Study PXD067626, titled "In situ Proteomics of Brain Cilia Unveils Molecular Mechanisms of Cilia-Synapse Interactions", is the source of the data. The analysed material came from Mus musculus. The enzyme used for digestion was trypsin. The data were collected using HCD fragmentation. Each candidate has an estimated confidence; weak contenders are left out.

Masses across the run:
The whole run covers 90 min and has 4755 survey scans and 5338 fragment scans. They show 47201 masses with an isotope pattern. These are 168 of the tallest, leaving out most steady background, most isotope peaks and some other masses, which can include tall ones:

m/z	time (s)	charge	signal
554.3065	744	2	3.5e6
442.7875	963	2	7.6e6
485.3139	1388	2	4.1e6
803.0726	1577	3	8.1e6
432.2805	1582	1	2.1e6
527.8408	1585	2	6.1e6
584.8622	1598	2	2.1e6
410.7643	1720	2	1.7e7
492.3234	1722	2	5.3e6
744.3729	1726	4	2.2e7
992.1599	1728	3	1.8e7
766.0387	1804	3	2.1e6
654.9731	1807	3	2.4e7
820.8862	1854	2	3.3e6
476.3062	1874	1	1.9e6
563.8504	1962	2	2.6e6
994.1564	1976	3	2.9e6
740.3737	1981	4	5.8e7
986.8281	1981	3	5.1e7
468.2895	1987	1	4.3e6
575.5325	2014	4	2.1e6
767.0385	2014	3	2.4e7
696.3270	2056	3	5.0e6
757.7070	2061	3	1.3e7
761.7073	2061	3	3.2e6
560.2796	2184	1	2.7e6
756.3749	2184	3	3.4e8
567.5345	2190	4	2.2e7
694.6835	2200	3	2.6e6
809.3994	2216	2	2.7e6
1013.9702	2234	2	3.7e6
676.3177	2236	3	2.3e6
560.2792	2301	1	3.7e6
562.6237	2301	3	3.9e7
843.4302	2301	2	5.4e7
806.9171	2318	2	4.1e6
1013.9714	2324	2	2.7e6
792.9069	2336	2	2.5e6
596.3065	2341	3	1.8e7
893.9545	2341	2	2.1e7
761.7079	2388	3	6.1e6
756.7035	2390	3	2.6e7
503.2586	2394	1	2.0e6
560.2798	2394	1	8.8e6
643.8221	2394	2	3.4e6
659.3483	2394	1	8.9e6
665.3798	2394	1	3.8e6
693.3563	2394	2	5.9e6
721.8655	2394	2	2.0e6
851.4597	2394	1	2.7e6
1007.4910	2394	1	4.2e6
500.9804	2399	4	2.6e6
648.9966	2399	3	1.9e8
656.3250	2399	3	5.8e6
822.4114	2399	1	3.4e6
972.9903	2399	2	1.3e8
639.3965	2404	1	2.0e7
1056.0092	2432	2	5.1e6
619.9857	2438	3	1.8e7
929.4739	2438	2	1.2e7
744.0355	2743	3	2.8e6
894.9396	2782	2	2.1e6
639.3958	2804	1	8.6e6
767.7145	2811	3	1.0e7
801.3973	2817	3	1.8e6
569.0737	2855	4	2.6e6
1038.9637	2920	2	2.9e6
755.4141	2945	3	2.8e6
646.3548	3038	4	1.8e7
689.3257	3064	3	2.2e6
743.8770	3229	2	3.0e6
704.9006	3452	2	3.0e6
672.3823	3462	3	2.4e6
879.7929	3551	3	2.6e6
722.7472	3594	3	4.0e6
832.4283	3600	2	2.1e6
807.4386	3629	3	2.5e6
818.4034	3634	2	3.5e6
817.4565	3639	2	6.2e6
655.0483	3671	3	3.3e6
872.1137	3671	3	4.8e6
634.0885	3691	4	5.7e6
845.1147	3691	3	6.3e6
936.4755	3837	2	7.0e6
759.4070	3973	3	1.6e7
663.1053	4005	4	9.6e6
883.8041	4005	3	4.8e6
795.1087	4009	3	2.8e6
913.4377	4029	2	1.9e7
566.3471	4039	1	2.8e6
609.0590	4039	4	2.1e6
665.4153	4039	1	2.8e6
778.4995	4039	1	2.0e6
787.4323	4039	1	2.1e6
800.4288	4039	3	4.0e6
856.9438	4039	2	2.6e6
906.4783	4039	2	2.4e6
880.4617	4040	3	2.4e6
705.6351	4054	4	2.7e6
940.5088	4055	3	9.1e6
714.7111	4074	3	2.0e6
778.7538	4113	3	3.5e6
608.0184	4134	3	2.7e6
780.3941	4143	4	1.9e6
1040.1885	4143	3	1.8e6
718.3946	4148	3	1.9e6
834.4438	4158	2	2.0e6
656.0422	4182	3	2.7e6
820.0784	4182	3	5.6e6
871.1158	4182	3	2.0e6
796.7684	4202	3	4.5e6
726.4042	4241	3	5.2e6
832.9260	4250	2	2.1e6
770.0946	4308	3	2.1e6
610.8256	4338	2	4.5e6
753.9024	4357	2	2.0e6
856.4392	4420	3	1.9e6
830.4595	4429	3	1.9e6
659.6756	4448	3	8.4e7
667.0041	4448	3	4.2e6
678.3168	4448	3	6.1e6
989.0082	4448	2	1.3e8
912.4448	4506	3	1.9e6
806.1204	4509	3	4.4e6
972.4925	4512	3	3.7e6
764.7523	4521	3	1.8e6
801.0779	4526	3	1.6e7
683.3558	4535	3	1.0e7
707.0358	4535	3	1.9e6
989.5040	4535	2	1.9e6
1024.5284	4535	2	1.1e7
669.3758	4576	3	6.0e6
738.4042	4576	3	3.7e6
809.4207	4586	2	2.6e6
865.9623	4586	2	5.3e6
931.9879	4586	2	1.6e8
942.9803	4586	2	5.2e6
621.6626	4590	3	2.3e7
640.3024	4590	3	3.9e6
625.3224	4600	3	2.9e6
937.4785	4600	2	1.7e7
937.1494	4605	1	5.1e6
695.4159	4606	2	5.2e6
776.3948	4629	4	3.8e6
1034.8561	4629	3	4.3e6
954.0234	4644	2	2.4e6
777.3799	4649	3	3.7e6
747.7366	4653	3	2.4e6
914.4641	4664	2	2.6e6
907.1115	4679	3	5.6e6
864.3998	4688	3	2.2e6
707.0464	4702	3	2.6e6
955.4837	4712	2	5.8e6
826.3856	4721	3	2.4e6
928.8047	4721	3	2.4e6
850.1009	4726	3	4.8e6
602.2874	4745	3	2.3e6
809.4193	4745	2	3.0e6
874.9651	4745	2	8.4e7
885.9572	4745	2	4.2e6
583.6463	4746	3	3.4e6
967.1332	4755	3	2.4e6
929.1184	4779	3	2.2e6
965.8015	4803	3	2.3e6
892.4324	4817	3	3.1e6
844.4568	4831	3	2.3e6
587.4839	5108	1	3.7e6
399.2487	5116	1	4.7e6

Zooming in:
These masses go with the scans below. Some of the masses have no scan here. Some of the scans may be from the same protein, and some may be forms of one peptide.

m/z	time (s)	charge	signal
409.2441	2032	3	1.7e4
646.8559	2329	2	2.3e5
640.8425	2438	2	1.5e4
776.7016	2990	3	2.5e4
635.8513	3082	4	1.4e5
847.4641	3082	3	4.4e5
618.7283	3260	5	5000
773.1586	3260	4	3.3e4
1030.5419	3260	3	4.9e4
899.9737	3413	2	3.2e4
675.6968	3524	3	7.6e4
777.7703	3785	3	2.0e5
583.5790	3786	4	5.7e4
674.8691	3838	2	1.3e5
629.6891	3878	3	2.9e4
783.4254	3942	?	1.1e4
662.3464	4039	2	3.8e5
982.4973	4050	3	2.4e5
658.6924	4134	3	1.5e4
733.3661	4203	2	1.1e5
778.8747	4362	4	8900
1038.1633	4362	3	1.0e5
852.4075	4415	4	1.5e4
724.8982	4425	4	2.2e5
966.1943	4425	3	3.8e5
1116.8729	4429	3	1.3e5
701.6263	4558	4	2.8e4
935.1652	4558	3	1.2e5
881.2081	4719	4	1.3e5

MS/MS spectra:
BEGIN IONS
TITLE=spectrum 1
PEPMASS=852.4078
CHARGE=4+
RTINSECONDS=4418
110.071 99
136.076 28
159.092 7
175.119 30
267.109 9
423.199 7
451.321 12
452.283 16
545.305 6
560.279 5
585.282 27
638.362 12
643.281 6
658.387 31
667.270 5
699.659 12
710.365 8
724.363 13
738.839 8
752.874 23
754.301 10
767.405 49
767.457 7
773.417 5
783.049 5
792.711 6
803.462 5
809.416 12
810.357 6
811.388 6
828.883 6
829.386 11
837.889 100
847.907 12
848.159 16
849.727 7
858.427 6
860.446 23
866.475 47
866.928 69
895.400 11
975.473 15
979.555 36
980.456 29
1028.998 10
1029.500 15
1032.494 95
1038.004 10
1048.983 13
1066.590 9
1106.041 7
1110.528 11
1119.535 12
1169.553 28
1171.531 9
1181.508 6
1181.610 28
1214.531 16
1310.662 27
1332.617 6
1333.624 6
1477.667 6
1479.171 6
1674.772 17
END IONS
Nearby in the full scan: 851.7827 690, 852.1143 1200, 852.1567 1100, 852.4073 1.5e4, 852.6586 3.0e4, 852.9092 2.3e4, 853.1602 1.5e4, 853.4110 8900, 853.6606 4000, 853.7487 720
Interpreted peaks:
- 837.889: y15++
- 110.071: immonium H
- 1032.494: y9+
- 866.928: b12++
- 767.405: b3+
- 866.475: b4+
- 979.555: b5+
- 658.387: y5+
- 175.119: y1+
- 980.456: y18++
- 1169.553: y10+
- 136.076: immonium Y
- 1181.610: b7+
- 585.282: y10++
- 1310.662: b8+
- 752.874: b10++
- 860.446: y7+
- 1674.772: y15+
- 452.283: b1+
- 848.159: prec-NH3++++
- 1214.531: y22++
- 1029.500: b16-H2O++ isotope
- 975.473: y8+
- 1048.983: y19++
- 724.363: b9++
- 847.907: prec-H2O++++
- 1119.535: b17++
- 809.416: b11++
- 638.362: b2+
- 699.659: y19+++
- 895.400: y16++
- 1110.528: b17-H2O++
- 1038.004: b16++
- 1028.998: b16-H2O++
- 267.109: EH internal
- 1066.590: b6+
- 738.839: y13++
- 423.199: HGID internal
- 159.092: immonium W
- 849.727: b20+++
- 643.281: PTGSYH internal
- 545.305: y4+
- 811.388: b19+++
- 1333.624: y11+ isotope
- 828.883: y15-H2O++
- 1332.617: y11+
- 773.417: y6+
Potential peptides: {"(tmtpro)-FWEVISDEHGIDPTGSYHGDSDLQLER": 0.99}
Source protein: Tubulin beta-2A chain (Tubb2a, Q7TMM9) (or a close relative)

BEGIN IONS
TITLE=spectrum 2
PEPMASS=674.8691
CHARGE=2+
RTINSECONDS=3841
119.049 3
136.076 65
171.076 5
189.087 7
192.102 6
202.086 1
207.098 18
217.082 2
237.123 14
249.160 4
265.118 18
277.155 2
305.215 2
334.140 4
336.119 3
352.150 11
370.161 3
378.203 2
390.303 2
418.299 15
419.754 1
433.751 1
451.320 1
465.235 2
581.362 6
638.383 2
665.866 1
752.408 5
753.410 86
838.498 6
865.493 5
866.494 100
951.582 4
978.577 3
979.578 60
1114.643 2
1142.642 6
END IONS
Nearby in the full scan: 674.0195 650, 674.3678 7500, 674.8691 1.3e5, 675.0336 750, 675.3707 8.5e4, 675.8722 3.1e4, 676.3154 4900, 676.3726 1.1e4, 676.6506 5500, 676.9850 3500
Interpreted peaks:
- 866.494: b5+
- 753.410: b4+
- 136.076: immonium Y
- 979.578: b6+
- 265.118: YT internal
- 207.098: y2+
- 418.299: b1+
- 237.123: YT-CO internal
- 352.150: y3-H2O+
- 189.087: y2-H2O+
- 1142.642: b7+
- 581.362: b2+
- 838.498: a5+
- 951.582: a6+
- 249.160: IY-CO internal
- 370.161: y3+
- 336.119: YGD internal
- 638.383: b3+
- 277.155: IY internal
- 390.303: a1+
- 465.235: y4-H2O+
- 1114.643: a7+
- 378.203: IYT internal
- 305.215: tag ion
- 665.866: prec-H2O++
Potential peptides: {"(tmtpro)-IYGDIIYTS": 0.99}
Source protein: Succinate-semialdehyde dehydrogenase, mitochondrial (Aldh5a1, Q8BWF0)

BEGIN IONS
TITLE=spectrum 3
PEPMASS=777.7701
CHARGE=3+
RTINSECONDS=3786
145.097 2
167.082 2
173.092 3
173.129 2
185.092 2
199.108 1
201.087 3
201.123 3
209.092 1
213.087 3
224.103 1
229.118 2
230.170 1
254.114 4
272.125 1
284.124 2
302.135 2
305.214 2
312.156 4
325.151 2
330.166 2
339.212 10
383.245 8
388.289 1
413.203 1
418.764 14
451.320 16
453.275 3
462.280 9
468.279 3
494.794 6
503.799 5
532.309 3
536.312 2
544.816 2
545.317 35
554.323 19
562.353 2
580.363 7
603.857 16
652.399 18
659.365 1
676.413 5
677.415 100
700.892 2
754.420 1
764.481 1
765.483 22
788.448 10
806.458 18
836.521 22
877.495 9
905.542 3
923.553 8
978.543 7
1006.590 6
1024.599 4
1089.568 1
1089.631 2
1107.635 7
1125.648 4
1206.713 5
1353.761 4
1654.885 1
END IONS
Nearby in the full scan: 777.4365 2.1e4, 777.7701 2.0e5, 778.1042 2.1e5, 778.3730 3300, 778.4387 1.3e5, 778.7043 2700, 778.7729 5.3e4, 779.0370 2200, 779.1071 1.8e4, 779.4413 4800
Interpreted peaks:
- 677.415: y3+
- 765.483: b4+
- 836.521: b5+
- 652.399: b3+
- 806.458: y4+
- 451.320: y1+
- 339.212: y3++
- 788.448: y4-H2O+
- 877.495: y5+
- 923.553: b6+
- 1107.635: b8-H2O+
- 978.543: y6+
- 580.363: y2+
- 1006.590: b7-H2O+
- 1206.713: b9-H2O+
- 312.156: TVE-H2O internal
- 1024.599: b7+
- 1125.648: b8+
- 1353.761: b10+
- 468.279: b1+
- 905.542: b6-H2O+
- 173.092: TA internal
- 201.123: TV internal
- 201.087: AE internal
- 302.135: ETA internal
- 229.118: VE internal
- 330.166: TVE internal
- 173.129: TV-CO internal
- 145.097: TA-CO internal
- 305.214: tag ion
- 562.353: y2-H2O+
- 284.124: ETA-H2O internal
- 1654.885: b13+
- 1089.568: y7-H2O+
Potential peptides: {"(tmtpro)-YIAIASTTVETAEPEK(tmtpro)": 0.99}
Source protein: Rab GDP dissociation inhibitor alpha (Gdi1, P50396)

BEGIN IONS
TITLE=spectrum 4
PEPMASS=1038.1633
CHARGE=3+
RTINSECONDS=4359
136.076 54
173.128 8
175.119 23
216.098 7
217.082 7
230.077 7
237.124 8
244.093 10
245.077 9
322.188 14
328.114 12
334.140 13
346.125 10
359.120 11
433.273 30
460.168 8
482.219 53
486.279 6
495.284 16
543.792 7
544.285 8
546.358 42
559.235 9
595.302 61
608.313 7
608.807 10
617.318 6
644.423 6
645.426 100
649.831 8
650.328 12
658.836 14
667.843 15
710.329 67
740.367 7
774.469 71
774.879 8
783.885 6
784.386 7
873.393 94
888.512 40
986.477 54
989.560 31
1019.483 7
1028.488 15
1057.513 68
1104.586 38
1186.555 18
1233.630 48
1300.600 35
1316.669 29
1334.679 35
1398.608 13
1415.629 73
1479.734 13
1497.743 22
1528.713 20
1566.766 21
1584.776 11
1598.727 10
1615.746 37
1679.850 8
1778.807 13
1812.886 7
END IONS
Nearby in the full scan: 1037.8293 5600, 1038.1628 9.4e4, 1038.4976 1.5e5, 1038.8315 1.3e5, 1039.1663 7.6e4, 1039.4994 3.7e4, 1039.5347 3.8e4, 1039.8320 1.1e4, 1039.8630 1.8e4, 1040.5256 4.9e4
Interpreted peaks:
- 645.426: b3+
- 873.393: y6+
- 1415.629: y11+
- 774.469: b4+
- 1057.513: y8+
- 710.329: y5+
- 595.302: y4+
- 136.076: immonium Y
- 986.477: y7+
- 482.219: y3+
- 1233.630: b8+
- 546.358: b2+
- 888.512: b5+
- 1104.586: b7+
- 1615.746: y13+
- 1300.600: y10+
- 1334.679: b9+
- 989.560: b6+
- 433.273: b1+
- 1316.669: b9-H2O+
- 175.119: y1+
- 1497.743: b10+
- 1566.766: b11-H2O+
- 1528.713: y12+
- 1186.555: y9+
- 322.188: y2+
- 1479.734: b10-H2O+
- 1398.608: y11-NH3+
- 1778.807: y14+
- 328.114: TDE-H2O internal
- 1584.776: b11+
- 359.120: DNE internal
- 1598.727: y13-NH3+
- 244.093: EN internal
- 346.125: TDE internal
- 245.077: DE internal
- 1679.850: b12-H2O+
- 460.168: ENTD internal
- 216.098: NT internal
- 217.082: TD internal
- 230.077: DN internal
- 1812.886: b13+
Potential peptides: {"(tmtpro)-QLVENTDETYSIDNEALYDIC(cam)FR": 0.99}
Source protein: Tubulin beta-2A chain (Tubb2a, Q7TMM9)

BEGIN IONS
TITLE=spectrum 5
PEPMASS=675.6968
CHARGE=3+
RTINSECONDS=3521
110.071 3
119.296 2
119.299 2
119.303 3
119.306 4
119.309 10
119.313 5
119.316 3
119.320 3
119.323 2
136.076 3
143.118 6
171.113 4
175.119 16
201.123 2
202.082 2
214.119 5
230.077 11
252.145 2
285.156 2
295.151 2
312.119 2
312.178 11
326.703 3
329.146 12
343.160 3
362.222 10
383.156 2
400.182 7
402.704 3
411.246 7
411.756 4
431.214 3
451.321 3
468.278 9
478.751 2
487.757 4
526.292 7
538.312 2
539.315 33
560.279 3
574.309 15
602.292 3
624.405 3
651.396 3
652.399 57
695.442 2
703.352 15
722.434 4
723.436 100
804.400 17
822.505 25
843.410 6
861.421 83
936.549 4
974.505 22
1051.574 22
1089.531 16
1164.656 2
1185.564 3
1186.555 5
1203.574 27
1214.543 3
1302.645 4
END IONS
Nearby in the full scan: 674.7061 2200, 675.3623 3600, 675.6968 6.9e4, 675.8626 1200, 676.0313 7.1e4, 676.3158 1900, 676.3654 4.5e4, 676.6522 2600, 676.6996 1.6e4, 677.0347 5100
Interpreted peaks:
- 723.436: b4+
- 861.421: y7+
- 652.399: b3+
- 539.315: b2+
- 1203.574: y10+
- 822.505: b5+
- 1051.574: b7+
- 974.505: y8+
- 804.400: y6+
- 1089.531: y9+
- 175.119: y1+
- 574.309: y4+
- 703.352: y5+
- 329.146: VND internal
- 312.178: y2+
- 230.077: ND internal
- 468.278: b1+
- 411.246: y3+
- 400.182: AVND internal
- 143.118: AV-CO internal
- 843.410: y7-H2O+
- 214.119: VN internal
- 1186.555: y10-NH3+
- 936.549: b6+
- 487.757: y8++
- 1302.645: y11+
- 171.113: AV internal
- 343.160: NDL internal
- 136.076: immonium Y
- 624.405: a3+
- 431.214: y7++
- 1185.564: y10-H2O+
- 402.704: y6++
- 110.071: immonium H
- 602.292: y10++
- 202.082: ND-CO internal
- 1164.656: b8+
- 285.156: AVN internal
- 478.751: y8-H2O++
- 695.442: a4+
- 295.151: y2-NH3+
Potential peptides: {"(tmtpro)-YAIAVNDLGTEYVHR": 0.99}
Source protein: Glutaminase kidney isoform, mitochondrial (Gls, D3Z7P3)

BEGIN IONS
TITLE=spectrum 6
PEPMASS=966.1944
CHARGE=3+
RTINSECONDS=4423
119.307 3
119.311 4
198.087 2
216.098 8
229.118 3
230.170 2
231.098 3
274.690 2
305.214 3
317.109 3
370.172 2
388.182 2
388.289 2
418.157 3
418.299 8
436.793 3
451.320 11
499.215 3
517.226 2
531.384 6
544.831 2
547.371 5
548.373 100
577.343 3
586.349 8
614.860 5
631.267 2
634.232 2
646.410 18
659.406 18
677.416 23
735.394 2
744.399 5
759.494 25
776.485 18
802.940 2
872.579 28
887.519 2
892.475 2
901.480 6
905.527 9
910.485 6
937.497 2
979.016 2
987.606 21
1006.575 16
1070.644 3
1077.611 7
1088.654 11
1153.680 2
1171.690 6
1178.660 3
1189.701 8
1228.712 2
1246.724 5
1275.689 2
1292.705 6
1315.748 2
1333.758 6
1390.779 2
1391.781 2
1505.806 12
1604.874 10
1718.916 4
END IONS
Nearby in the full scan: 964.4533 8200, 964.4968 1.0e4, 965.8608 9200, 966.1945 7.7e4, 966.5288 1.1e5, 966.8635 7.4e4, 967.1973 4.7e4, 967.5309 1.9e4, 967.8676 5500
Interpreted peaks:
- 548.373: y2+
- 872.579: b5+
- 759.494: b4+
- 677.416: y3+
- 987.606: b6+
- 646.410: b3+
- 776.485: y4+
- 659.406: y3-H2O+
- 1006.575: y6+
- 1505.806: b12+
- 1088.654: b7+
- 451.320: y1+
- 1604.874: b13+
- 905.527: y5+
- 216.098: NT internal
- 1189.701: b8+
- 418.299: b1+
- 1077.611: y7+
- 531.384: b2+
- 1171.690: b8-H2O+
- 1292.705: y9+
- 1333.758: b10+
- 1246.724: b9+
- 1718.916: b14+
- 1178.660: y8+
- 231.098: TE internal
- 229.118: ID internal
- 317.109: GSGD internal
- 1070.644: b7-H2O+
- 305.214: tag ion
- 887.519: y5-H2O+
- 1315.748: b10-H2O+
- 1228.712: b9-H2O+
- 198.087: NT-H2O internal
- 1391.781: y10+
- 1390.779: b11+
- 388.182: NTAT internal
- 274.690: y2++
Potential peptides: {"(tmtpro)-IIDIIDTTGSGDVNTATEVEPK(tmtpro)": 0.99}
Source protein: Tripeptidyl-peptidase 2 (Tpp2, Q64514)

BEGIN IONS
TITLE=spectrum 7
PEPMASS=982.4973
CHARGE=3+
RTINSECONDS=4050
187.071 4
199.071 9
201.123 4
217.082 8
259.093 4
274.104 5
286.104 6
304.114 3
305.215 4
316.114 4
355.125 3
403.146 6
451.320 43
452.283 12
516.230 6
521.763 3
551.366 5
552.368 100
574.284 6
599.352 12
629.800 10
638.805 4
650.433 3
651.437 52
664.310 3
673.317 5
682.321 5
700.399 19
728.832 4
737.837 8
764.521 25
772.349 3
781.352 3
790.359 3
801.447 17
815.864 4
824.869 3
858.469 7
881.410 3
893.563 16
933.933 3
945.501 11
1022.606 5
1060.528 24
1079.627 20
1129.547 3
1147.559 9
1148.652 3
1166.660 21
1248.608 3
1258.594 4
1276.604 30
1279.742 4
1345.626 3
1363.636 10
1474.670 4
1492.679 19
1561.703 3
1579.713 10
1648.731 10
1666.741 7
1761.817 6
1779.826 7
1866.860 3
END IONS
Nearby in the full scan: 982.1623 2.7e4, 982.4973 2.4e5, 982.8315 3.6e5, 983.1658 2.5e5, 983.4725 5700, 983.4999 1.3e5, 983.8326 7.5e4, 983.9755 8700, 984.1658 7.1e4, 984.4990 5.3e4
Interpreted peaks:
- 552.368: y2+
- 651.437: y3+
- 451.320: y1+
- 1276.604: b9+
- 764.521: y4+
- 1060.528: b7+
- 1166.660: y8+
- 1079.627: y7+
- 1492.679: b11+
- 700.399: b3+
- 801.447: b4+
- 893.563: y5+
- 599.352: b2+
- 452.283: b1+
- 945.501: b6+
- 1648.731: b13-H2O+
- 1579.713: b12+
- 1363.636: b10+
- 1147.559: b8+
- 199.071: SE-H2O internal
- 217.082: SE internal
- 1779.826: b14+
- 1666.741: b13+
- 858.469: b5+
- 286.104: SES-H2O internal
- 1761.817: b14-H2O+
- 403.146: SGEE internal
- 1022.606: y6+
- 274.104: SGE internal
- 187.071: GE internal
- 259.093: EE internal
- 201.123: SL internal
- 1474.670: b11-H2O+
- 305.215: tag ion
- 1258.594: b9-H2O+
- 316.114: GEE internal
- 1279.742: y9+
- 1866.860: b15+
- 1561.703: b12-H2O+
- 1345.626: b10-H2O+
- 304.114: SES internal
- 1148.652: y8-H2O+
- 1248.608: a9+
- 1129.547: b8-H2O+
Potential peptides: {"(tmtpro)-FFTTGSDSESESSLSGEELVTK(tmtpro)": 0.99}
Source protein: Eukaryotic translation initiation factor 3 subunit C (Eif3c, Q8R1B4)

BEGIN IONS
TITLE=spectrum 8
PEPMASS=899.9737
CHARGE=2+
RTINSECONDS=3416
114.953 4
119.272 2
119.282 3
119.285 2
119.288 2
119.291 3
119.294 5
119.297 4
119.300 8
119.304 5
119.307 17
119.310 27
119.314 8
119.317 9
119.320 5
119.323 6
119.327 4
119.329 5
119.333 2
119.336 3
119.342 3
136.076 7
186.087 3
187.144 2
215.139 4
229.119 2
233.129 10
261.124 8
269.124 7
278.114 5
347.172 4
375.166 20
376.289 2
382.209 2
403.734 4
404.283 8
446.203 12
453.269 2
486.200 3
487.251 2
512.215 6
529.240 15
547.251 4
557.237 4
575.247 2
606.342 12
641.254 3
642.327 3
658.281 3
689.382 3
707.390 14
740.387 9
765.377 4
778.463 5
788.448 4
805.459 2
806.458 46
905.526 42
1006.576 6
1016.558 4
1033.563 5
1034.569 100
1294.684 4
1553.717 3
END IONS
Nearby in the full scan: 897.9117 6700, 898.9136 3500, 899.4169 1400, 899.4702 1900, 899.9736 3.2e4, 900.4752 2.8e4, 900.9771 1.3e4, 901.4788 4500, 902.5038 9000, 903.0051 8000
Interpreted peaks:
- 1034.569: b7+
- 806.458: b5+
- 905.526: b6+
- 375.166: PYN internal
- 707.390: b4+
- 446.203: PYNA internal
- 606.342: b3+
- 233.129: PY-CO internal
- 404.283: b1+
- 261.124: PY internal
- 136.076: immonium Y
- 1006.576: a7+
- 778.463: a5+
- 278.114: YN internal
- 788.448: b5-H2O+
- 215.139: TL internal
- 1294.684: b9+
- 547.251: PYNAT internal
- 765.377: y7+
- 1016.558: b7-H2O+
- 186.087: NA internal
- 689.382: b4-H2O+
- 187.144: TL-CO internal
- 376.289: a1+
- 487.251: y5-H2O+
- 229.119: VE internal
Potential peptides: {"(tmtpro)-VSDTVVEPYNATLS": 0.99}
Source protein: Tubulin beta-2A chain (Tubb2a, Q7TMM9) (or a close relative)

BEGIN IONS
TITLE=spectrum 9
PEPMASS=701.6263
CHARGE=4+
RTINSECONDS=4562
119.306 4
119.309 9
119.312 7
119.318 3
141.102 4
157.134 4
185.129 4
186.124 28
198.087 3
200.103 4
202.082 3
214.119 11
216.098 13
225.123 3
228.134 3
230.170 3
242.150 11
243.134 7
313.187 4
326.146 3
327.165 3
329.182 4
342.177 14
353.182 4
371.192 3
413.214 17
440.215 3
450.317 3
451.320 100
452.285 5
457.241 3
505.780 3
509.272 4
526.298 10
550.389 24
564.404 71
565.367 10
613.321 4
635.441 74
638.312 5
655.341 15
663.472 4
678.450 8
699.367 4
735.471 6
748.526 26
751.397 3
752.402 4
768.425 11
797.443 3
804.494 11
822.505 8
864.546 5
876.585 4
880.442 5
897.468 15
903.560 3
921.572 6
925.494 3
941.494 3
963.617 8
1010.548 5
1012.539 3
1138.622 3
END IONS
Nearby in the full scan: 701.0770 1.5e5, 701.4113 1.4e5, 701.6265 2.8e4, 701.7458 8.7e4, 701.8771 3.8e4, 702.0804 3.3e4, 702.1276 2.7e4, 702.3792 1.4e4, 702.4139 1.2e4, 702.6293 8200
Interpreted peaks:
- 451.320: y1+
- 550.389: y2+
- 804.494: b5-H2O+
- 565.367: b2+
- 678.450: b3+
- 822.505: b5+
- 735.471: b4+
- 921.572: b6+
- 864.546: y5+
- 452.285: b1+
- 663.472: y3+
- 903.560: b6-H2O+
Potential peptides: {"(tmtpro)-FIIGSVSEDNSEDEISNLVK(tmtpro)": 0.99}
Source protein: Acetyl-CoA carboxylase 1 (Acaca, Q5SWU9)

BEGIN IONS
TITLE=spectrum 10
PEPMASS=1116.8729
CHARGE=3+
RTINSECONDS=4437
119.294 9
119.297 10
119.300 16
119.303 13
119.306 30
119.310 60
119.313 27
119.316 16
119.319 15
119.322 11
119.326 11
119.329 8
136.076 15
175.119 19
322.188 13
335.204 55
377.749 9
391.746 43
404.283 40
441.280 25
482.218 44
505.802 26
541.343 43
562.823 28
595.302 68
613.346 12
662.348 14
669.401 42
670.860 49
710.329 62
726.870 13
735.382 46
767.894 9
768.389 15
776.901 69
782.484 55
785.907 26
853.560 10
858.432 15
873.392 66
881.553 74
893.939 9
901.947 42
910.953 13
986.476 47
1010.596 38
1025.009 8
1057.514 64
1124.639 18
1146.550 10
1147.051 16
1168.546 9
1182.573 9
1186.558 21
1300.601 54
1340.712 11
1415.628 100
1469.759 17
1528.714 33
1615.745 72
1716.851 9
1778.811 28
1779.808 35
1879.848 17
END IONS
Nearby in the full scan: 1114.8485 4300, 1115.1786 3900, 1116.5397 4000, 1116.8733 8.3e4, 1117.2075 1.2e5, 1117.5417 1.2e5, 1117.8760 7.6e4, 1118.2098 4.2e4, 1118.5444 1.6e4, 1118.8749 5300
Compared with scan 4, this peptide measures about 236.13 Da heavier. The peaks in common include scan 4's y7+, y8+, y9+, y10+, y11+, y12+, y13+ and y14+. Moved by the same mass: scan 4's b1+ to 669.401 (b3+ here), b2+ to 782.484 (b4+ here), b3+ to 881.553 (b5+ here), b4+ to 1010.596 (b6+ here), b5+ to 1124.639 (b7+ here).
Interpreted peaks:
- 1415.628: y11+
- 881.553: b5+
- 1615.745: y13+
- 776.901: b11-H2O++
- 595.302: y4+
- 873.392: y6+
- 1057.514: y8+
- 710.329: y5+
- 782.484: b4+
- 335.204: b3++
- 1300.601: y10+
- 670.860: b9++
- 986.476: y7+
- 735.382: b10++
- 482.218: y3+
- 391.746: b4++
- 541.343: b2+
- 901.947: b13-H2O++
- 669.401: b3+
- 404.283: b1+
- 1010.596: b6+
- 1779.808: y14+ isotope
- 1528.714: y12+
- 562.823: b7++
- 1778.811: y14+
- 505.802: b6++
- 785.907: b11++
- 441.280: b5++
- 1186.558: y9+
- 175.119: y1+
- 1124.639: b7+
- 1469.759: b10+
- 1879.848: y15+
- 1147.051: b17++ isotope
- 136.076: immonium Y
- 858.432: b12-H2O++
- 662.348: b9-NH3++
- 726.870: b10-NH3++
- 910.953: b13++
- 322.188: y2+
- 613.346: b8++
- 1340.712: b9+
- 1146.550: b17++
- 853.560: a5+
- 1168.546: y9-H2O+
- 1716.851: b12-NH3+
- 1025.009: b15++
Potential peptides: {"(tmtpro)-VHQLVENTDETYSIDNEALYDIC(cam)FR": 0.99}
Source protein: Tubulin beta-2A chain (Tubb2a, Q7TMM9)

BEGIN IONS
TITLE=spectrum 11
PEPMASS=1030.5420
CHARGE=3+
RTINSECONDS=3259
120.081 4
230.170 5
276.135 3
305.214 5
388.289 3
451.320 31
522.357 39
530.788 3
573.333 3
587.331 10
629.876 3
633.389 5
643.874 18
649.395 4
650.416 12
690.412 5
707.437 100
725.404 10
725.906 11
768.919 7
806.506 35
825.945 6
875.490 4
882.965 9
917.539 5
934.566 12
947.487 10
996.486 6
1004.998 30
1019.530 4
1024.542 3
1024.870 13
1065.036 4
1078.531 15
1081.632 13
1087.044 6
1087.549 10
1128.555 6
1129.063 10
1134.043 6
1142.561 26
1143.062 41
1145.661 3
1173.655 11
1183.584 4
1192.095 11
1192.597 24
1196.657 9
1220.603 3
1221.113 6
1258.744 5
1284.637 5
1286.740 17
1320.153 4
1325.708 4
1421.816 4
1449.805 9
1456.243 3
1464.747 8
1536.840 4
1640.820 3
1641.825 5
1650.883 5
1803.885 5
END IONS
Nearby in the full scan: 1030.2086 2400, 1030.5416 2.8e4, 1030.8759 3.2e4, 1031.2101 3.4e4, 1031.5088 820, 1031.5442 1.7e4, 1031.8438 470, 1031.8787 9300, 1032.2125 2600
Interpreted peaks:
- 707.437: y4+
- 1143.062: b17++ isotope
- 522.357: y2+
- 806.506: y5+
- 451.320: y1+
- 1004.998: b15++
- 1142.561: b17++
- 1192.597: b18++ isotope
- 643.874: b9++
- 1286.740: b9+
- 1078.531: b16++
- 1081.632: y7+
- 1024.870: prec-NH3+++
- 650.416: y3+
- 934.566: y6+
- 725.906: b10++ isotope
- 1173.655: b8+
- 1192.095: b18++
- 947.487: b14++
- 587.331: b8++
- 725.404: b10++
- 882.965: b13++
- 1449.805: b10+
- 1196.657: y8+
- 768.919: b11++
- 825.945: b12++
- 1134.043: b17-NH3++
- 996.486: b15-NH3++
- 1221.113: y19++
- 917.539: y6-NH3+
- 690.412: y4-NH3+
- 1258.744: a9+
- 305.214: tag ion
- 1803.885: y13+
- 1284.637: b20++
- 1650.883: b12+
- 633.389: y3-NH3+
- 1641.825: y12+ isotope
- 649.395: b3+
- 1325.708: y9+
- 875.490: b5+
- 1320.153: b21++
- 120.081: immonium F
- 1536.840: b11+
- 1421.816: a10+
- 1183.584: b18-NH3++
- 1024.542: prec-H2O+++
- 530.788: b7++
- 1220.603: b19++
- 276.135: FQ internal
- 1640.820: y12+
- 1145.661: a8+
Potential peptides: {"(tmtpro)-TSRPENAIIYSNNEDFQVGQAK(tmtpro)": 0.99}
Source protein: Transketolase (Tkt, P40142)

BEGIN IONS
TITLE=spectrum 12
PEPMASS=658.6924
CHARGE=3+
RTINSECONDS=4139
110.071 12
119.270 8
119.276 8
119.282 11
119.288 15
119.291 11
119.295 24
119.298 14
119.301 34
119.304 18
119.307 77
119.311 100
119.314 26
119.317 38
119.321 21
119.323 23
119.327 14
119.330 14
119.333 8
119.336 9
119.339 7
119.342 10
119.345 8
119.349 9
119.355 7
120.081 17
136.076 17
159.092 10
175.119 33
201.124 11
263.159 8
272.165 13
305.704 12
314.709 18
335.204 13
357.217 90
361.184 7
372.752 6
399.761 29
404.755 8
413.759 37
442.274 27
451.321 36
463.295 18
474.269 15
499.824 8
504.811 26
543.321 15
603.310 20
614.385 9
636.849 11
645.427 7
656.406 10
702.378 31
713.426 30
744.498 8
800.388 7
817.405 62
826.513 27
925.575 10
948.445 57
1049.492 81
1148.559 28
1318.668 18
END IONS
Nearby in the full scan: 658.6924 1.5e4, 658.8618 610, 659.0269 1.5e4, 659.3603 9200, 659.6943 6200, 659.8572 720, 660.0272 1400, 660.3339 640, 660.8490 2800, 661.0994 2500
Interpreted peaks:
- 357.217: b4++
- 1049.492: y9+
- 817.405: y7+
- 948.445: y8+
- 413.759: b5++
- 175.119: y1+
- 702.378: y6+
- 713.426: b4+
- 1148.559: y10+
- 826.513: b5+
- 442.274: b1+
- 504.811: b7-H2O++
- 603.310: y5+
- 1318.668: y12+
- 463.295: b6++
- 474.269: y4+
- 543.321: b2+
- 272.165: b2++
- 110.071: immonium H
- 636.849: b9++
- 201.124: VT internal
- 656.406: b3+
- 925.575: b6+
- 404.755: b5-H2O++
- 263.159: b2-H2O++
- 361.184: y3+
Potential peptides: {"(tmtpro)-HTLGLVTMDVELADR": 0.99}
Source protein: Anaphase-promoting complex subunit 2 (Anapc2, Q8BZQ7)

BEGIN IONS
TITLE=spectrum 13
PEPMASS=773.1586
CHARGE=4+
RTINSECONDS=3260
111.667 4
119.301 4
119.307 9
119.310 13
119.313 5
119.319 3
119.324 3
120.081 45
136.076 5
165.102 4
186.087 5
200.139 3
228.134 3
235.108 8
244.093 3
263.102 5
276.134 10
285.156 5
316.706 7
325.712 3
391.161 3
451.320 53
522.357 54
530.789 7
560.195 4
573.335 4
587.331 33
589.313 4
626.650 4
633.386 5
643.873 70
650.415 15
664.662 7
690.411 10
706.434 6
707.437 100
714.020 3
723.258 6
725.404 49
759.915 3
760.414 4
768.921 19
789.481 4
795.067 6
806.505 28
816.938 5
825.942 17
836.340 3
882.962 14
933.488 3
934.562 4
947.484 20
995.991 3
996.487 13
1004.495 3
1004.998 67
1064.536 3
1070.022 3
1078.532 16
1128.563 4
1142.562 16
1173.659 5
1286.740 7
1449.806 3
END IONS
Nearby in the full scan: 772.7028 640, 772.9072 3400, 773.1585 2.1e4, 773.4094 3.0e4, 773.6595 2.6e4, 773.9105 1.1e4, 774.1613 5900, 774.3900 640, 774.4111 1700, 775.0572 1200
The same neutral mass as scan 11, at another charge and at about the same time. Recurring here: that scan's b16++, b17++, y1+, y2+, y3+, y4+, y5+ and y6+.
Interpreted peaks:
- 707.437: y4+
- 643.873: b9++
- 1004.998: b15++
- 522.357: y2+
- 451.320: y1+
- 725.404: b10++
- 120.081: immonium F
- 587.331: b8++
- 806.505: y5+
- 947.484: b14++
- 768.921: b11++
- 825.942: b12++
- 1142.562: b17++
- 1078.532: b16++
- 650.415: y3+
- 882.962: b13++
- 996.487: b15-NH3++
- 690.411: y4-NH3+
- 276.134: FQ internal
- 235.108: DF-CO internal
- 530.789: b7++
- 1286.740: b9+
- 816.938: b12-H2O++
- 186.087: NA internal
- 1173.659: b8+
- 263.102: DF internal
- 633.386: y3-NH3+
- 285.156: QVG internal
- 136.076: immonium Y
- 934.562: y6+
- 789.481: y5-NH3+
- 760.414: b11-NH3++
- 200.139: QV-CO internal
- 995.991: b15-H2O++
- 391.161: DFQ internal
- 244.093: EN internal
- 759.915: b11-H2O++
- 325.712: y3++
- 1449.806: b10+
- 228.134: QV internal
- 1070.022: b16-NH3++
Potential peptides: {"(tmtpro)-TSRPENAIIYSNNEDFQVGQAK(tmtpro)": 0.99}
Source protein: Transketolase (Tkt, P40142)

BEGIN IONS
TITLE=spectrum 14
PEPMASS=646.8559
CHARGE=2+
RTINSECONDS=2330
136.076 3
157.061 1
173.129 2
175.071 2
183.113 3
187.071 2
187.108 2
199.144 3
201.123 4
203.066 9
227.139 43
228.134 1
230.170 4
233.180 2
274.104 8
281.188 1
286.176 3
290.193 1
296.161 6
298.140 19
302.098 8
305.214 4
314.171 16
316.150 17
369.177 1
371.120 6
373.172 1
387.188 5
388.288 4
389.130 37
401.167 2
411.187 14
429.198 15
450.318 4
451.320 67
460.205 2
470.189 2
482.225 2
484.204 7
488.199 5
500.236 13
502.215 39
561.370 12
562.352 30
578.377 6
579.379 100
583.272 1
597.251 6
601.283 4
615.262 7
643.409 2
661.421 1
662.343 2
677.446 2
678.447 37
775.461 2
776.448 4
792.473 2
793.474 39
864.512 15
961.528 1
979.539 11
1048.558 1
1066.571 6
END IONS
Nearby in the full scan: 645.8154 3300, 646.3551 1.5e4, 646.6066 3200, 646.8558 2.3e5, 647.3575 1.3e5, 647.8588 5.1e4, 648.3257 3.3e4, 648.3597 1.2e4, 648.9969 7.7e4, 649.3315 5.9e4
Interpreted peaks:
- 579.379: y2+
- 451.320: y1+
- 227.139: b2+
- 793.474: y4+
- 389.130: SDAD internal
- 678.447: y3+
- 562.352: y2-NH3+
- 298.140: LSD-H2O internal
- 316.150: LSD internal
- 314.171: b3+
- 429.198: b4+
- 864.512: y5+
- 411.187: b4-H2O+
- 500.236: b5+
- 561.370: y2-H2O+
- 979.539: y6+
- 203.066: SD internal
- 274.104: SDA internal
- 302.098: DAD internal
- 615.262: b6+
- 597.251: b6-H2O+
- 1066.571: y7+
- 296.161: b3-H2O+
- 387.188: LSDA internal
- 201.123: LS internal
- 305.214: tag ion
- 776.448: y4-NH3+
- 183.113: LS-H2O internal
- 286.176: a3+
- 199.144: a2+
- 187.071: DA internal
- 401.167: DADV internal
- 175.071: SD-CO internal
- 775.461: y4-H2O+
- 173.129: LS-CO internal
- 482.225: b5-H2O+
- 1048.558: y7-H2O+
- 661.421: y3-NH3+
- 228.134: VQ internal
- 961.528: y6-H2O+
Potential peptides: {"(ac)-ALSDADVQK(tmtpro)": 0.99}
Source protein: V-type proton ATPase subunit E 1 (Atp6v1e1, P50518)

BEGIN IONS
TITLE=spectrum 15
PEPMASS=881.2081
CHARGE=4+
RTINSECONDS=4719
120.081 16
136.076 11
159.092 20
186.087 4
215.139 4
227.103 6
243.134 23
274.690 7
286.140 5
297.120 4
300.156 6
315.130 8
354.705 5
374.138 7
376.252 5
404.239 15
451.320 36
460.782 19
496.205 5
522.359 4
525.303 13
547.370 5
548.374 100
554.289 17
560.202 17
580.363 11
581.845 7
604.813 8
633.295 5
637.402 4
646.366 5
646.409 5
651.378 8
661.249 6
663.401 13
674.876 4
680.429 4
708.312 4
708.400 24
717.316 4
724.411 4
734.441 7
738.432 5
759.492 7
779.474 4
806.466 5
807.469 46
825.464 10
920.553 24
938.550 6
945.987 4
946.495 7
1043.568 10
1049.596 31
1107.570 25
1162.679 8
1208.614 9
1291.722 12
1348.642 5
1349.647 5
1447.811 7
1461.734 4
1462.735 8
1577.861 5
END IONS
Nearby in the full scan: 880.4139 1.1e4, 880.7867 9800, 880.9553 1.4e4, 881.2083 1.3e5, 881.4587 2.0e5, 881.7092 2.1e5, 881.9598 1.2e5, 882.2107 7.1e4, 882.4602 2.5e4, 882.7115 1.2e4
Interpreted peaks:
- 548.374: y2+
- 807.469: b5+
- 451.320: y1+
- 1049.596: b7+
- 1107.570: y7+
- 920.553: b6+
- 708.400: b4+
- 243.134: LE internal
- 560.202: PEM(ox)AD internal
- 554.289: y7++
- 120.081: immonium F
- 663.401: y3+
- 1291.722: b9+
- 136.076: immonium Y
- 1043.568: y7-CH4SO+
- 1208.614: y8+
- 1162.679: b8+
- 315.130: EGQ internal
- 651.378: b3+
- 604.813: y8++
- 274.690: y2++
- 734.441: y4+
- 1447.811: b11+
- 374.138: PEM(ox) internal
- 227.103: PE internal
- 300.156: LEG internal
- 376.252: b1+
- 286.140: EGV internal
- 186.087: QG internal
- 215.139: LE-CO internal
- 779.474: a5+
- 297.120: EGQ-H2O internal
Potential peptides: {"(tmtpro)-AFQGVLELEGVEGQELFYTPEM(ox)ADPK(tmtpro)": 0.99}
Source protein: Agrin (Agrn, A2ASQ1)

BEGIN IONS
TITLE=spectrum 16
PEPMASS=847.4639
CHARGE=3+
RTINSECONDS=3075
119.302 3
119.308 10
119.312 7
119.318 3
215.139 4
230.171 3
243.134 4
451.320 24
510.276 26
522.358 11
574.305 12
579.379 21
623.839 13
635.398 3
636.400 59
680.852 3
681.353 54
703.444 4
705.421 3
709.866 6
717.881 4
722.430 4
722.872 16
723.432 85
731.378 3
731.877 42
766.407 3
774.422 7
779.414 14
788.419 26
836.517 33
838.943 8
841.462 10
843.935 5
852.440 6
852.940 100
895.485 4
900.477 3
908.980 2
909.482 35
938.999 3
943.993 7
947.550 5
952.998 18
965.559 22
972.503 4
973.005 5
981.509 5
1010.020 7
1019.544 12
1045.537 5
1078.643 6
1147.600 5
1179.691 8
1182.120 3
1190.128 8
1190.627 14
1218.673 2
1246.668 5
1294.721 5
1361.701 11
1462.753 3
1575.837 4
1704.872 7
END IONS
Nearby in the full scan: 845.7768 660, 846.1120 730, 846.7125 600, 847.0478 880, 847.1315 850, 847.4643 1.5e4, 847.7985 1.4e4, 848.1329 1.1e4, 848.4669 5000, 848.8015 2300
Interpreted peaks:
- 852.940: b13++
- 723.432: y5+
- 636.400: y4+
- 681.353: b10++
- 731.877: b11++
- 909.482: b14++
- 836.517: y6+
- 510.276: b7++
- 788.419: b12++
- 451.320: y1+
- 965.559: y7+
- 579.379: y3+
- 952.998: b15++
- 722.872: b11-H2O++
- 779.414: b12-H2O++
- 623.839: b9++
- 1019.544: b7+
- 574.305: b8++
- 1361.701: b10+
- 522.358: y2+
- 841.462: prec-H2O+++
- 1179.691: y9+
- 838.943: y14-NH3++
- 943.993: b15-H2O++
- 1704.872: b13+
- 1010.020: b17++
- 1078.643: y8+
- 1147.600: b8+
- 843.935: b13-H2O++
- 973.005: b16-NH3++
- 1294.721: y10+
- 947.550: y7-H2O+
- 1246.668: b9+
- 1045.537: b18++
- 981.509: b16++
- 1575.837: b12+
- 703.444: b3+
- 972.503: b16-H2O++
- 215.139: TL internal
- 243.134: IE internal
- 1462.753: b11+
- 705.421: y5-H2O+
- 900.477: b14-H2O++
- 1218.673: a9+
Potential peptides: {"(tmtpro)-RIEGSGDQVDTLELSGGAK(tmtpro)": 0.99}
Source protein: Dynamin-3 (Dnm3, Q8BZ98)

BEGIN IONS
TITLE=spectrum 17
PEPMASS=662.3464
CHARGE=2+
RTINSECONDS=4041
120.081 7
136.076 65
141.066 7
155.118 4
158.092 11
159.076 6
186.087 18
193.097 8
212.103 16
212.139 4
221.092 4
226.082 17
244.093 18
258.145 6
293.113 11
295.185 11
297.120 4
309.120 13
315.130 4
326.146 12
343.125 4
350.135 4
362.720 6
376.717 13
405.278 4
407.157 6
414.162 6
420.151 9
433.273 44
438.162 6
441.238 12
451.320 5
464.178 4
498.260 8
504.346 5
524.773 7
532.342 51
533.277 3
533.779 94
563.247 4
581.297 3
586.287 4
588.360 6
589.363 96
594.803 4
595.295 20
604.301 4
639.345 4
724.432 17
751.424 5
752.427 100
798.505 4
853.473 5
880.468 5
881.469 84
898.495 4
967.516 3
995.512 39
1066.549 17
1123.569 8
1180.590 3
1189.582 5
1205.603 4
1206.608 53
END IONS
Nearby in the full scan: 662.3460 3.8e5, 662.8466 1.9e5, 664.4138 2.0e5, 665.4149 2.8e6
Interpreted peaks: none
Potential peptides: not identified

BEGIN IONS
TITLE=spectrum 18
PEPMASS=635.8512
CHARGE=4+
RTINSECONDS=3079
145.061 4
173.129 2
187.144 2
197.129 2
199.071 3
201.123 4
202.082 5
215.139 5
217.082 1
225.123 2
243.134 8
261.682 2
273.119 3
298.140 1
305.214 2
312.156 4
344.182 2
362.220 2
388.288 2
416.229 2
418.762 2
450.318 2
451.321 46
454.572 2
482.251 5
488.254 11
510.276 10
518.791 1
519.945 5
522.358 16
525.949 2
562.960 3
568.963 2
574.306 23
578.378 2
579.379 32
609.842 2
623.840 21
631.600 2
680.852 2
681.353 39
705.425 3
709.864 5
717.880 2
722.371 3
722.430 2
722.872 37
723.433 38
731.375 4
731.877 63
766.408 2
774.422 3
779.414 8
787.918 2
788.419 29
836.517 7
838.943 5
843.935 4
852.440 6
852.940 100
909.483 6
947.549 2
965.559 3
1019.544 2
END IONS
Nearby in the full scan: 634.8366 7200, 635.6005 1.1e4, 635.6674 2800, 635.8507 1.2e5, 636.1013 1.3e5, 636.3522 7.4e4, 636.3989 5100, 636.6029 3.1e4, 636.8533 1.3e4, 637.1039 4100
The same neutral mass as scan 16, in a different charge state and at about the same time. The peaks in common include that scan's b13++, b14++, y1+, y2+, y3+, y5+, y6+ and y7+.
Interpreted peaks:
- 852.940: b13++
- 731.877: b11++
- 451.321: y1+
- 681.353: b10++
- 723.433: y5+
- 722.872: b11-H2O++
- 579.379: y3+
- 788.419: b12++
- 574.306: b8++
- 623.840: b9++
- 522.358: y2+
- 510.276: b7++
- 779.414: b12-H2O++
- 243.134: IE internal
- 836.517: y6+
- 909.483: b14++
- 215.139: TL internal
- 202.082: GSG internal
- 838.943: y14-NH3++
- 843.935: b13-H2O++
- 201.123: LS internal
- 145.061: GS internal
- 705.425: y5-H2O+
- 965.559: y7+
- 199.071: DT-H2O internal
- 273.119: SGGA internal
- 362.220: y5++
- 187.144: TL-CO internal
- 1019.544: b7+
- 261.682: y2++
- 631.600: prec-NH3++++
- 225.123: IE-H2O internal
- 344.182: TLE internal
- 418.762: y6++
- 305.214: tag ion
- 197.129: TL-H2O internal
- 173.129: LS-CO internal
- 947.549: y7-H2O+
- 217.082: DT internal
Potential peptides: {"(tmtpro)-RIEGSGDQVDTLELSGGAK(tmtpro)": 0.99}
Source protein: Dynamin-3 (Dnm3, Q8BZ98)

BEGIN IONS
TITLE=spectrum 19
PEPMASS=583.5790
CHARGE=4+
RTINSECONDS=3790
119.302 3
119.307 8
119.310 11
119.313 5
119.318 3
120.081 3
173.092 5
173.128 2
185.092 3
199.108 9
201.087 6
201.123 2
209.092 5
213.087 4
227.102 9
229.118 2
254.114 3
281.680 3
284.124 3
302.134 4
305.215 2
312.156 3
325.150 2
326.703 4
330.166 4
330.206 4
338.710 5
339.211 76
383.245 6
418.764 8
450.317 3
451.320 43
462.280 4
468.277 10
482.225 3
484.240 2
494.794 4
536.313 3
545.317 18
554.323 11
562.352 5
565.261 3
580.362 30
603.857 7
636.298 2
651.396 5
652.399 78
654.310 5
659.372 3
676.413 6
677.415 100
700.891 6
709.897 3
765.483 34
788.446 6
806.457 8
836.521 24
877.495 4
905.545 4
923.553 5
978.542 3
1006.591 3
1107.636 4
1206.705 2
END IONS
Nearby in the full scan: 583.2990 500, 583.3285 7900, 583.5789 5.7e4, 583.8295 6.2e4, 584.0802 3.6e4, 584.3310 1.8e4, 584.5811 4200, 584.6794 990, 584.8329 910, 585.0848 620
The same neutral mass as scan 3, in a different charge state and at about the same time. The peaks in common include scan 3's b6+, y1+, y2+, y3+, y3++, y4+, y5+ and y6+.
Interpreted peaks:
- 677.415: y3+
- 652.399: b3+
- 339.211: y3++
- 451.320: y1+
- 765.483: b4+
- 580.362: y2+
- 836.521: b5+
- 468.277: b1+
- 199.108: EP-CO internal
- 227.102: EP internal
- 806.457: y4+
- 201.087: AE internal
- 788.446: y4-H2O+
- 562.352: y2-H2O+
- 923.553: b6+
- 173.092: TA internal
- 209.092: EP-H2O internal
- 877.495: y5+
- 302.134: ETA internal
- 330.166: TVE internal
- 1107.636: b8-H2O+
- 330.206: y3-H2O++
- 905.545: b6-H2O+
- 978.542: y6+
- 284.124: ETA-H2O internal
- 1006.591: b7-H2O+
- 281.680: y2-H2O++
- 312.156: TVE-H2O internal
- 173.128: TV-CO internal
- 201.123: TV internal
- 305.215: tag ion
- 1206.705: b9-H2O+
- 229.118: VE internal
Potential peptides: {"(tmtpro)-YIAIASTTVETAEPEK(tmtpro)": 0.99}
Source protein: Rab GDP dissociation inhibitor alpha (Gdi1, P50396)

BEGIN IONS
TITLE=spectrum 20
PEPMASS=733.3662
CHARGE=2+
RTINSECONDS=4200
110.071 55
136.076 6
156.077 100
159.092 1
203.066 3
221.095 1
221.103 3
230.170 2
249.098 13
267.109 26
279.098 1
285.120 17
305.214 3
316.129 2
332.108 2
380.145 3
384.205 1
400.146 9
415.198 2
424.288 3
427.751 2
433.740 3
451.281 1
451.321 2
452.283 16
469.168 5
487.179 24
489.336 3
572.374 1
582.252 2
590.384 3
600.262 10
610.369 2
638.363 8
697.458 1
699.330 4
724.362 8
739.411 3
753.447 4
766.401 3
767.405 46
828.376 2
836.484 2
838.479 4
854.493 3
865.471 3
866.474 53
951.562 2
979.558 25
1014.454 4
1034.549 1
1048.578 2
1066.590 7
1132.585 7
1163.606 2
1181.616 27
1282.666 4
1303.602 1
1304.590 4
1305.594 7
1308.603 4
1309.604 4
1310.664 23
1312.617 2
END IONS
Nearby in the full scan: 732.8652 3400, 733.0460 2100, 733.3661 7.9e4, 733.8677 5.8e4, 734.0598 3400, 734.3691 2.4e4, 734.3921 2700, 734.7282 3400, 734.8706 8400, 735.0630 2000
Against scan 1, this peptide measures about 1940.88 Da lighter. The peaks in common include scan 1's b1+, b2+, b3+, b4+, b5+, b6+, b7+ and b8+.
Interpreted peaks:
- 156.077: y1+
- 110.071: immonium H
- 866.474: b4+
- 767.405: b3+
- 1181.616: b7+
- 267.109: y2-H2O+
- 979.558: b5+
- 487.179: y4+
- 1310.664: b8+
- 285.120: y2+
- 452.283: b1+
- 600.262: y5+
- 400.146: y3+
- 638.363: b2+
- 724.362: prec-H2O++
- 1066.590: b6+
- 469.168: y4-H2O+
- 838.479: a4+
- 1282.666: a8+
- 699.330: y6+
- 1014.454: y8+
- 739.411: a3+
- 424.288: a1+
- 203.066: SD internal
- 305.214: tag ion
- 951.562: a5+
- 610.369: a2+
- 828.376: y7+
- 316.129: WE internal
- 1163.606: b7-H2O+
- 332.108: SDE internal
- 1048.578: b6-H2O+
- 415.198: WEV internal
- 582.252: y5-H2O+
- 159.092: immonium W
Potential peptides: {"(tmtpro)-FWEVISDEH": 0.99}
Source protein: Tubulin beta-2A chain (Tubb2a, Q7TMM9) (or a close relative)

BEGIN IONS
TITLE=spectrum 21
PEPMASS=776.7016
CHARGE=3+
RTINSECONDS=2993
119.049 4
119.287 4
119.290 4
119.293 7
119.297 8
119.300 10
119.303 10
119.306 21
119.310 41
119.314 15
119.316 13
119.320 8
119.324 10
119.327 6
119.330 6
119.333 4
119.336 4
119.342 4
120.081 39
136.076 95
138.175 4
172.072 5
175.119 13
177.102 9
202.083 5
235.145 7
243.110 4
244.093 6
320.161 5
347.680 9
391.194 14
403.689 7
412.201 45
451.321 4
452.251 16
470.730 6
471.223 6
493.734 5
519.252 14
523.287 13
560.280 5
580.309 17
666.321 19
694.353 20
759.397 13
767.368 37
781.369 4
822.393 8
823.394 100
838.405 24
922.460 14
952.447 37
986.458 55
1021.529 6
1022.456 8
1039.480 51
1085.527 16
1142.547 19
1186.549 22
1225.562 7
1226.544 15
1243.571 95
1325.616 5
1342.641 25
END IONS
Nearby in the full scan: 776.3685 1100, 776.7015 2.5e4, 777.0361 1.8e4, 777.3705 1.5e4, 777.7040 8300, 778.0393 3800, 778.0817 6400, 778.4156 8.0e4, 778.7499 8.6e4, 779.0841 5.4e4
Interpreted peaks:
- 823.394: b5+
- 136.076: immonium Y
- 1243.571: y11+
- 986.458: b6+
- 1039.480: y9+
- 120.081: immonium F
- 767.368: y6+
- 952.447: y8+
- 1342.641: y12+
- 838.405: y7+
- 1186.549: y10+
- 694.353: b4+
- 666.321: y5+
- 1142.547: b8+
- 580.309: b3+
- 1085.527: b7+
- 452.251: b1+
- 1226.544: y11-NH3+
- 519.252: y4+
- 922.460: b6-CH4SO+
- 391.194: y3+
- 759.397: b5-CH4SO+
- 175.119: y1+
- 523.287: b2+
- 1022.456: y9-NH3+
- 1225.562: y11-H2O+
- 1021.529: b7-CH4SO+
- 244.093: NE internal
- 172.072: GN internal
- 320.161: YVG internal
- 202.083: SN internal
- 1325.616: y12-NH3+
- 243.110: AGN internal
Potential peptides: {"(tmtpro)-M(ox)AGNEYVGFSNATFQSER": 0.99}
Source protein: Glutaminase kidney isoform, mitochondrial (Gls, D3Z7P3)

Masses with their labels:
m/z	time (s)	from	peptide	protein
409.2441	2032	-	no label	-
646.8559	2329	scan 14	(ac)-ALSDADVQK(tmtpro)	Atp6v1e1
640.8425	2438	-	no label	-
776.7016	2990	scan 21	(tmtpro)-M(ox)AGNEYVGFSNATFQSER	Gls
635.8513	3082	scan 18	(tmtpro)-RIEGSGDQVDTLELSGGAK(tmtpro)	Dnm3
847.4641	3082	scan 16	(tmtpro)-RIEGSGDQVDTLELSGGAK(tmtpro)	Dnm3
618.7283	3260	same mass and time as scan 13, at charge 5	(tmtpro)-TSRPENAIIYSNNEDFQVGQAK(tmtpro)	Tkt
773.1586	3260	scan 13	(tmtpro)-TSRPENAIIYSNNEDFQVGQAK(tmtpro)	Tkt
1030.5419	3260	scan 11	(tmtpro)-TSRPENAIIYSNNEDFQVGQAK(tmtpro)	Tkt
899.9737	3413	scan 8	(tmtpro)-VSDTVVEPYNATLS	Tubb2a (or a close relative)
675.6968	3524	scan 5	(tmtpro)-YAIAVNDLGTEYVHR	Gls
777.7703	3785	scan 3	(tmtpro)-YIAIASTTVETAEPEK(tmtpro)	Gdi1
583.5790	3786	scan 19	(tmtpro)-YIAIASTTVETAEPEK(tmtpro)	Gdi1
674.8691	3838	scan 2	(tmtpro)-IYGDIIYTS	Aldh5a1
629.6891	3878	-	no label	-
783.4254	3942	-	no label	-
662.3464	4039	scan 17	no label	-
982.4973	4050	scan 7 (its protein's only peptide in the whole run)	(tmtpro)-FFTTGSDSESESSLSGEELVTK(tmtpro)	Eif3c (rests on one peptide)
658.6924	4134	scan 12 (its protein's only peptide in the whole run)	(tmtpro)-HTLGLVTMDVELADR	Anapc2 (rests on one peptide)
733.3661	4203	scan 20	(tmtpro)-FWEVISDEH	Tubb2a (or a close relative)
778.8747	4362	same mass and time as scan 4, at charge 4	(tmtpro)-QLVENTDETYSIDNEALYDIC(cam)FR	Tubb2a
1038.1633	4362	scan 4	(tmtpro)-QLVENTDETYSIDNEALYDIC(cam)FR	Tubb2a
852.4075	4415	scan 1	(tmtpro)-FWEVISDEHGIDPTGSYHGDSDLQLER	Tubb2a (or a close relative)
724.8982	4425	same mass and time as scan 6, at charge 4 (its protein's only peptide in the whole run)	(tmtpro)-IIDIIDTTGSGDVNTATEVEPK(tmtpro)	Tpp2 (rests on one peptide)
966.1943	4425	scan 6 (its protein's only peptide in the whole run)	(tmtpro)-IIDIIDTTGSGDVNTATEVEPK(tmtpro)	Tpp2 (rests on one peptide)
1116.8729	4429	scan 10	(tmtpro)-VHQLVENTDETYSIDNEALYDIC(cam)FR	Tubb2a
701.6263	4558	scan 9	(tmtpro)-FIIGSVSEDNSEDEISNLVK(tmtpro)	Acaca
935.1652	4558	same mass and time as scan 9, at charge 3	(tmtpro)-FIIGSVSEDNSEDEISNLVK(tmtpro)	Acaca
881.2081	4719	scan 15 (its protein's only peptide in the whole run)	(tmtpro)-AFQGVLELEGVEGQELFYTPEM(ox)ADPK(tmtpro)	Agrn (rests on one peptide)

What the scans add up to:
- Scans 1, 4, 8, 10 and 20: 5 peptides of Tubulin beta-2A chain (Tubb2a, Q7TMM9). These scans cover residues 20-46 and 175-213 of its 445 residues. 3 of the peptides could also come from a close relative.
- Scans 5 and 21: 2 peptides of Glutaminase kidney isoform, mitochondrial (Gls, D3Z7P3). These scans cover residues 298-312 and 370-387 of its 674 residues.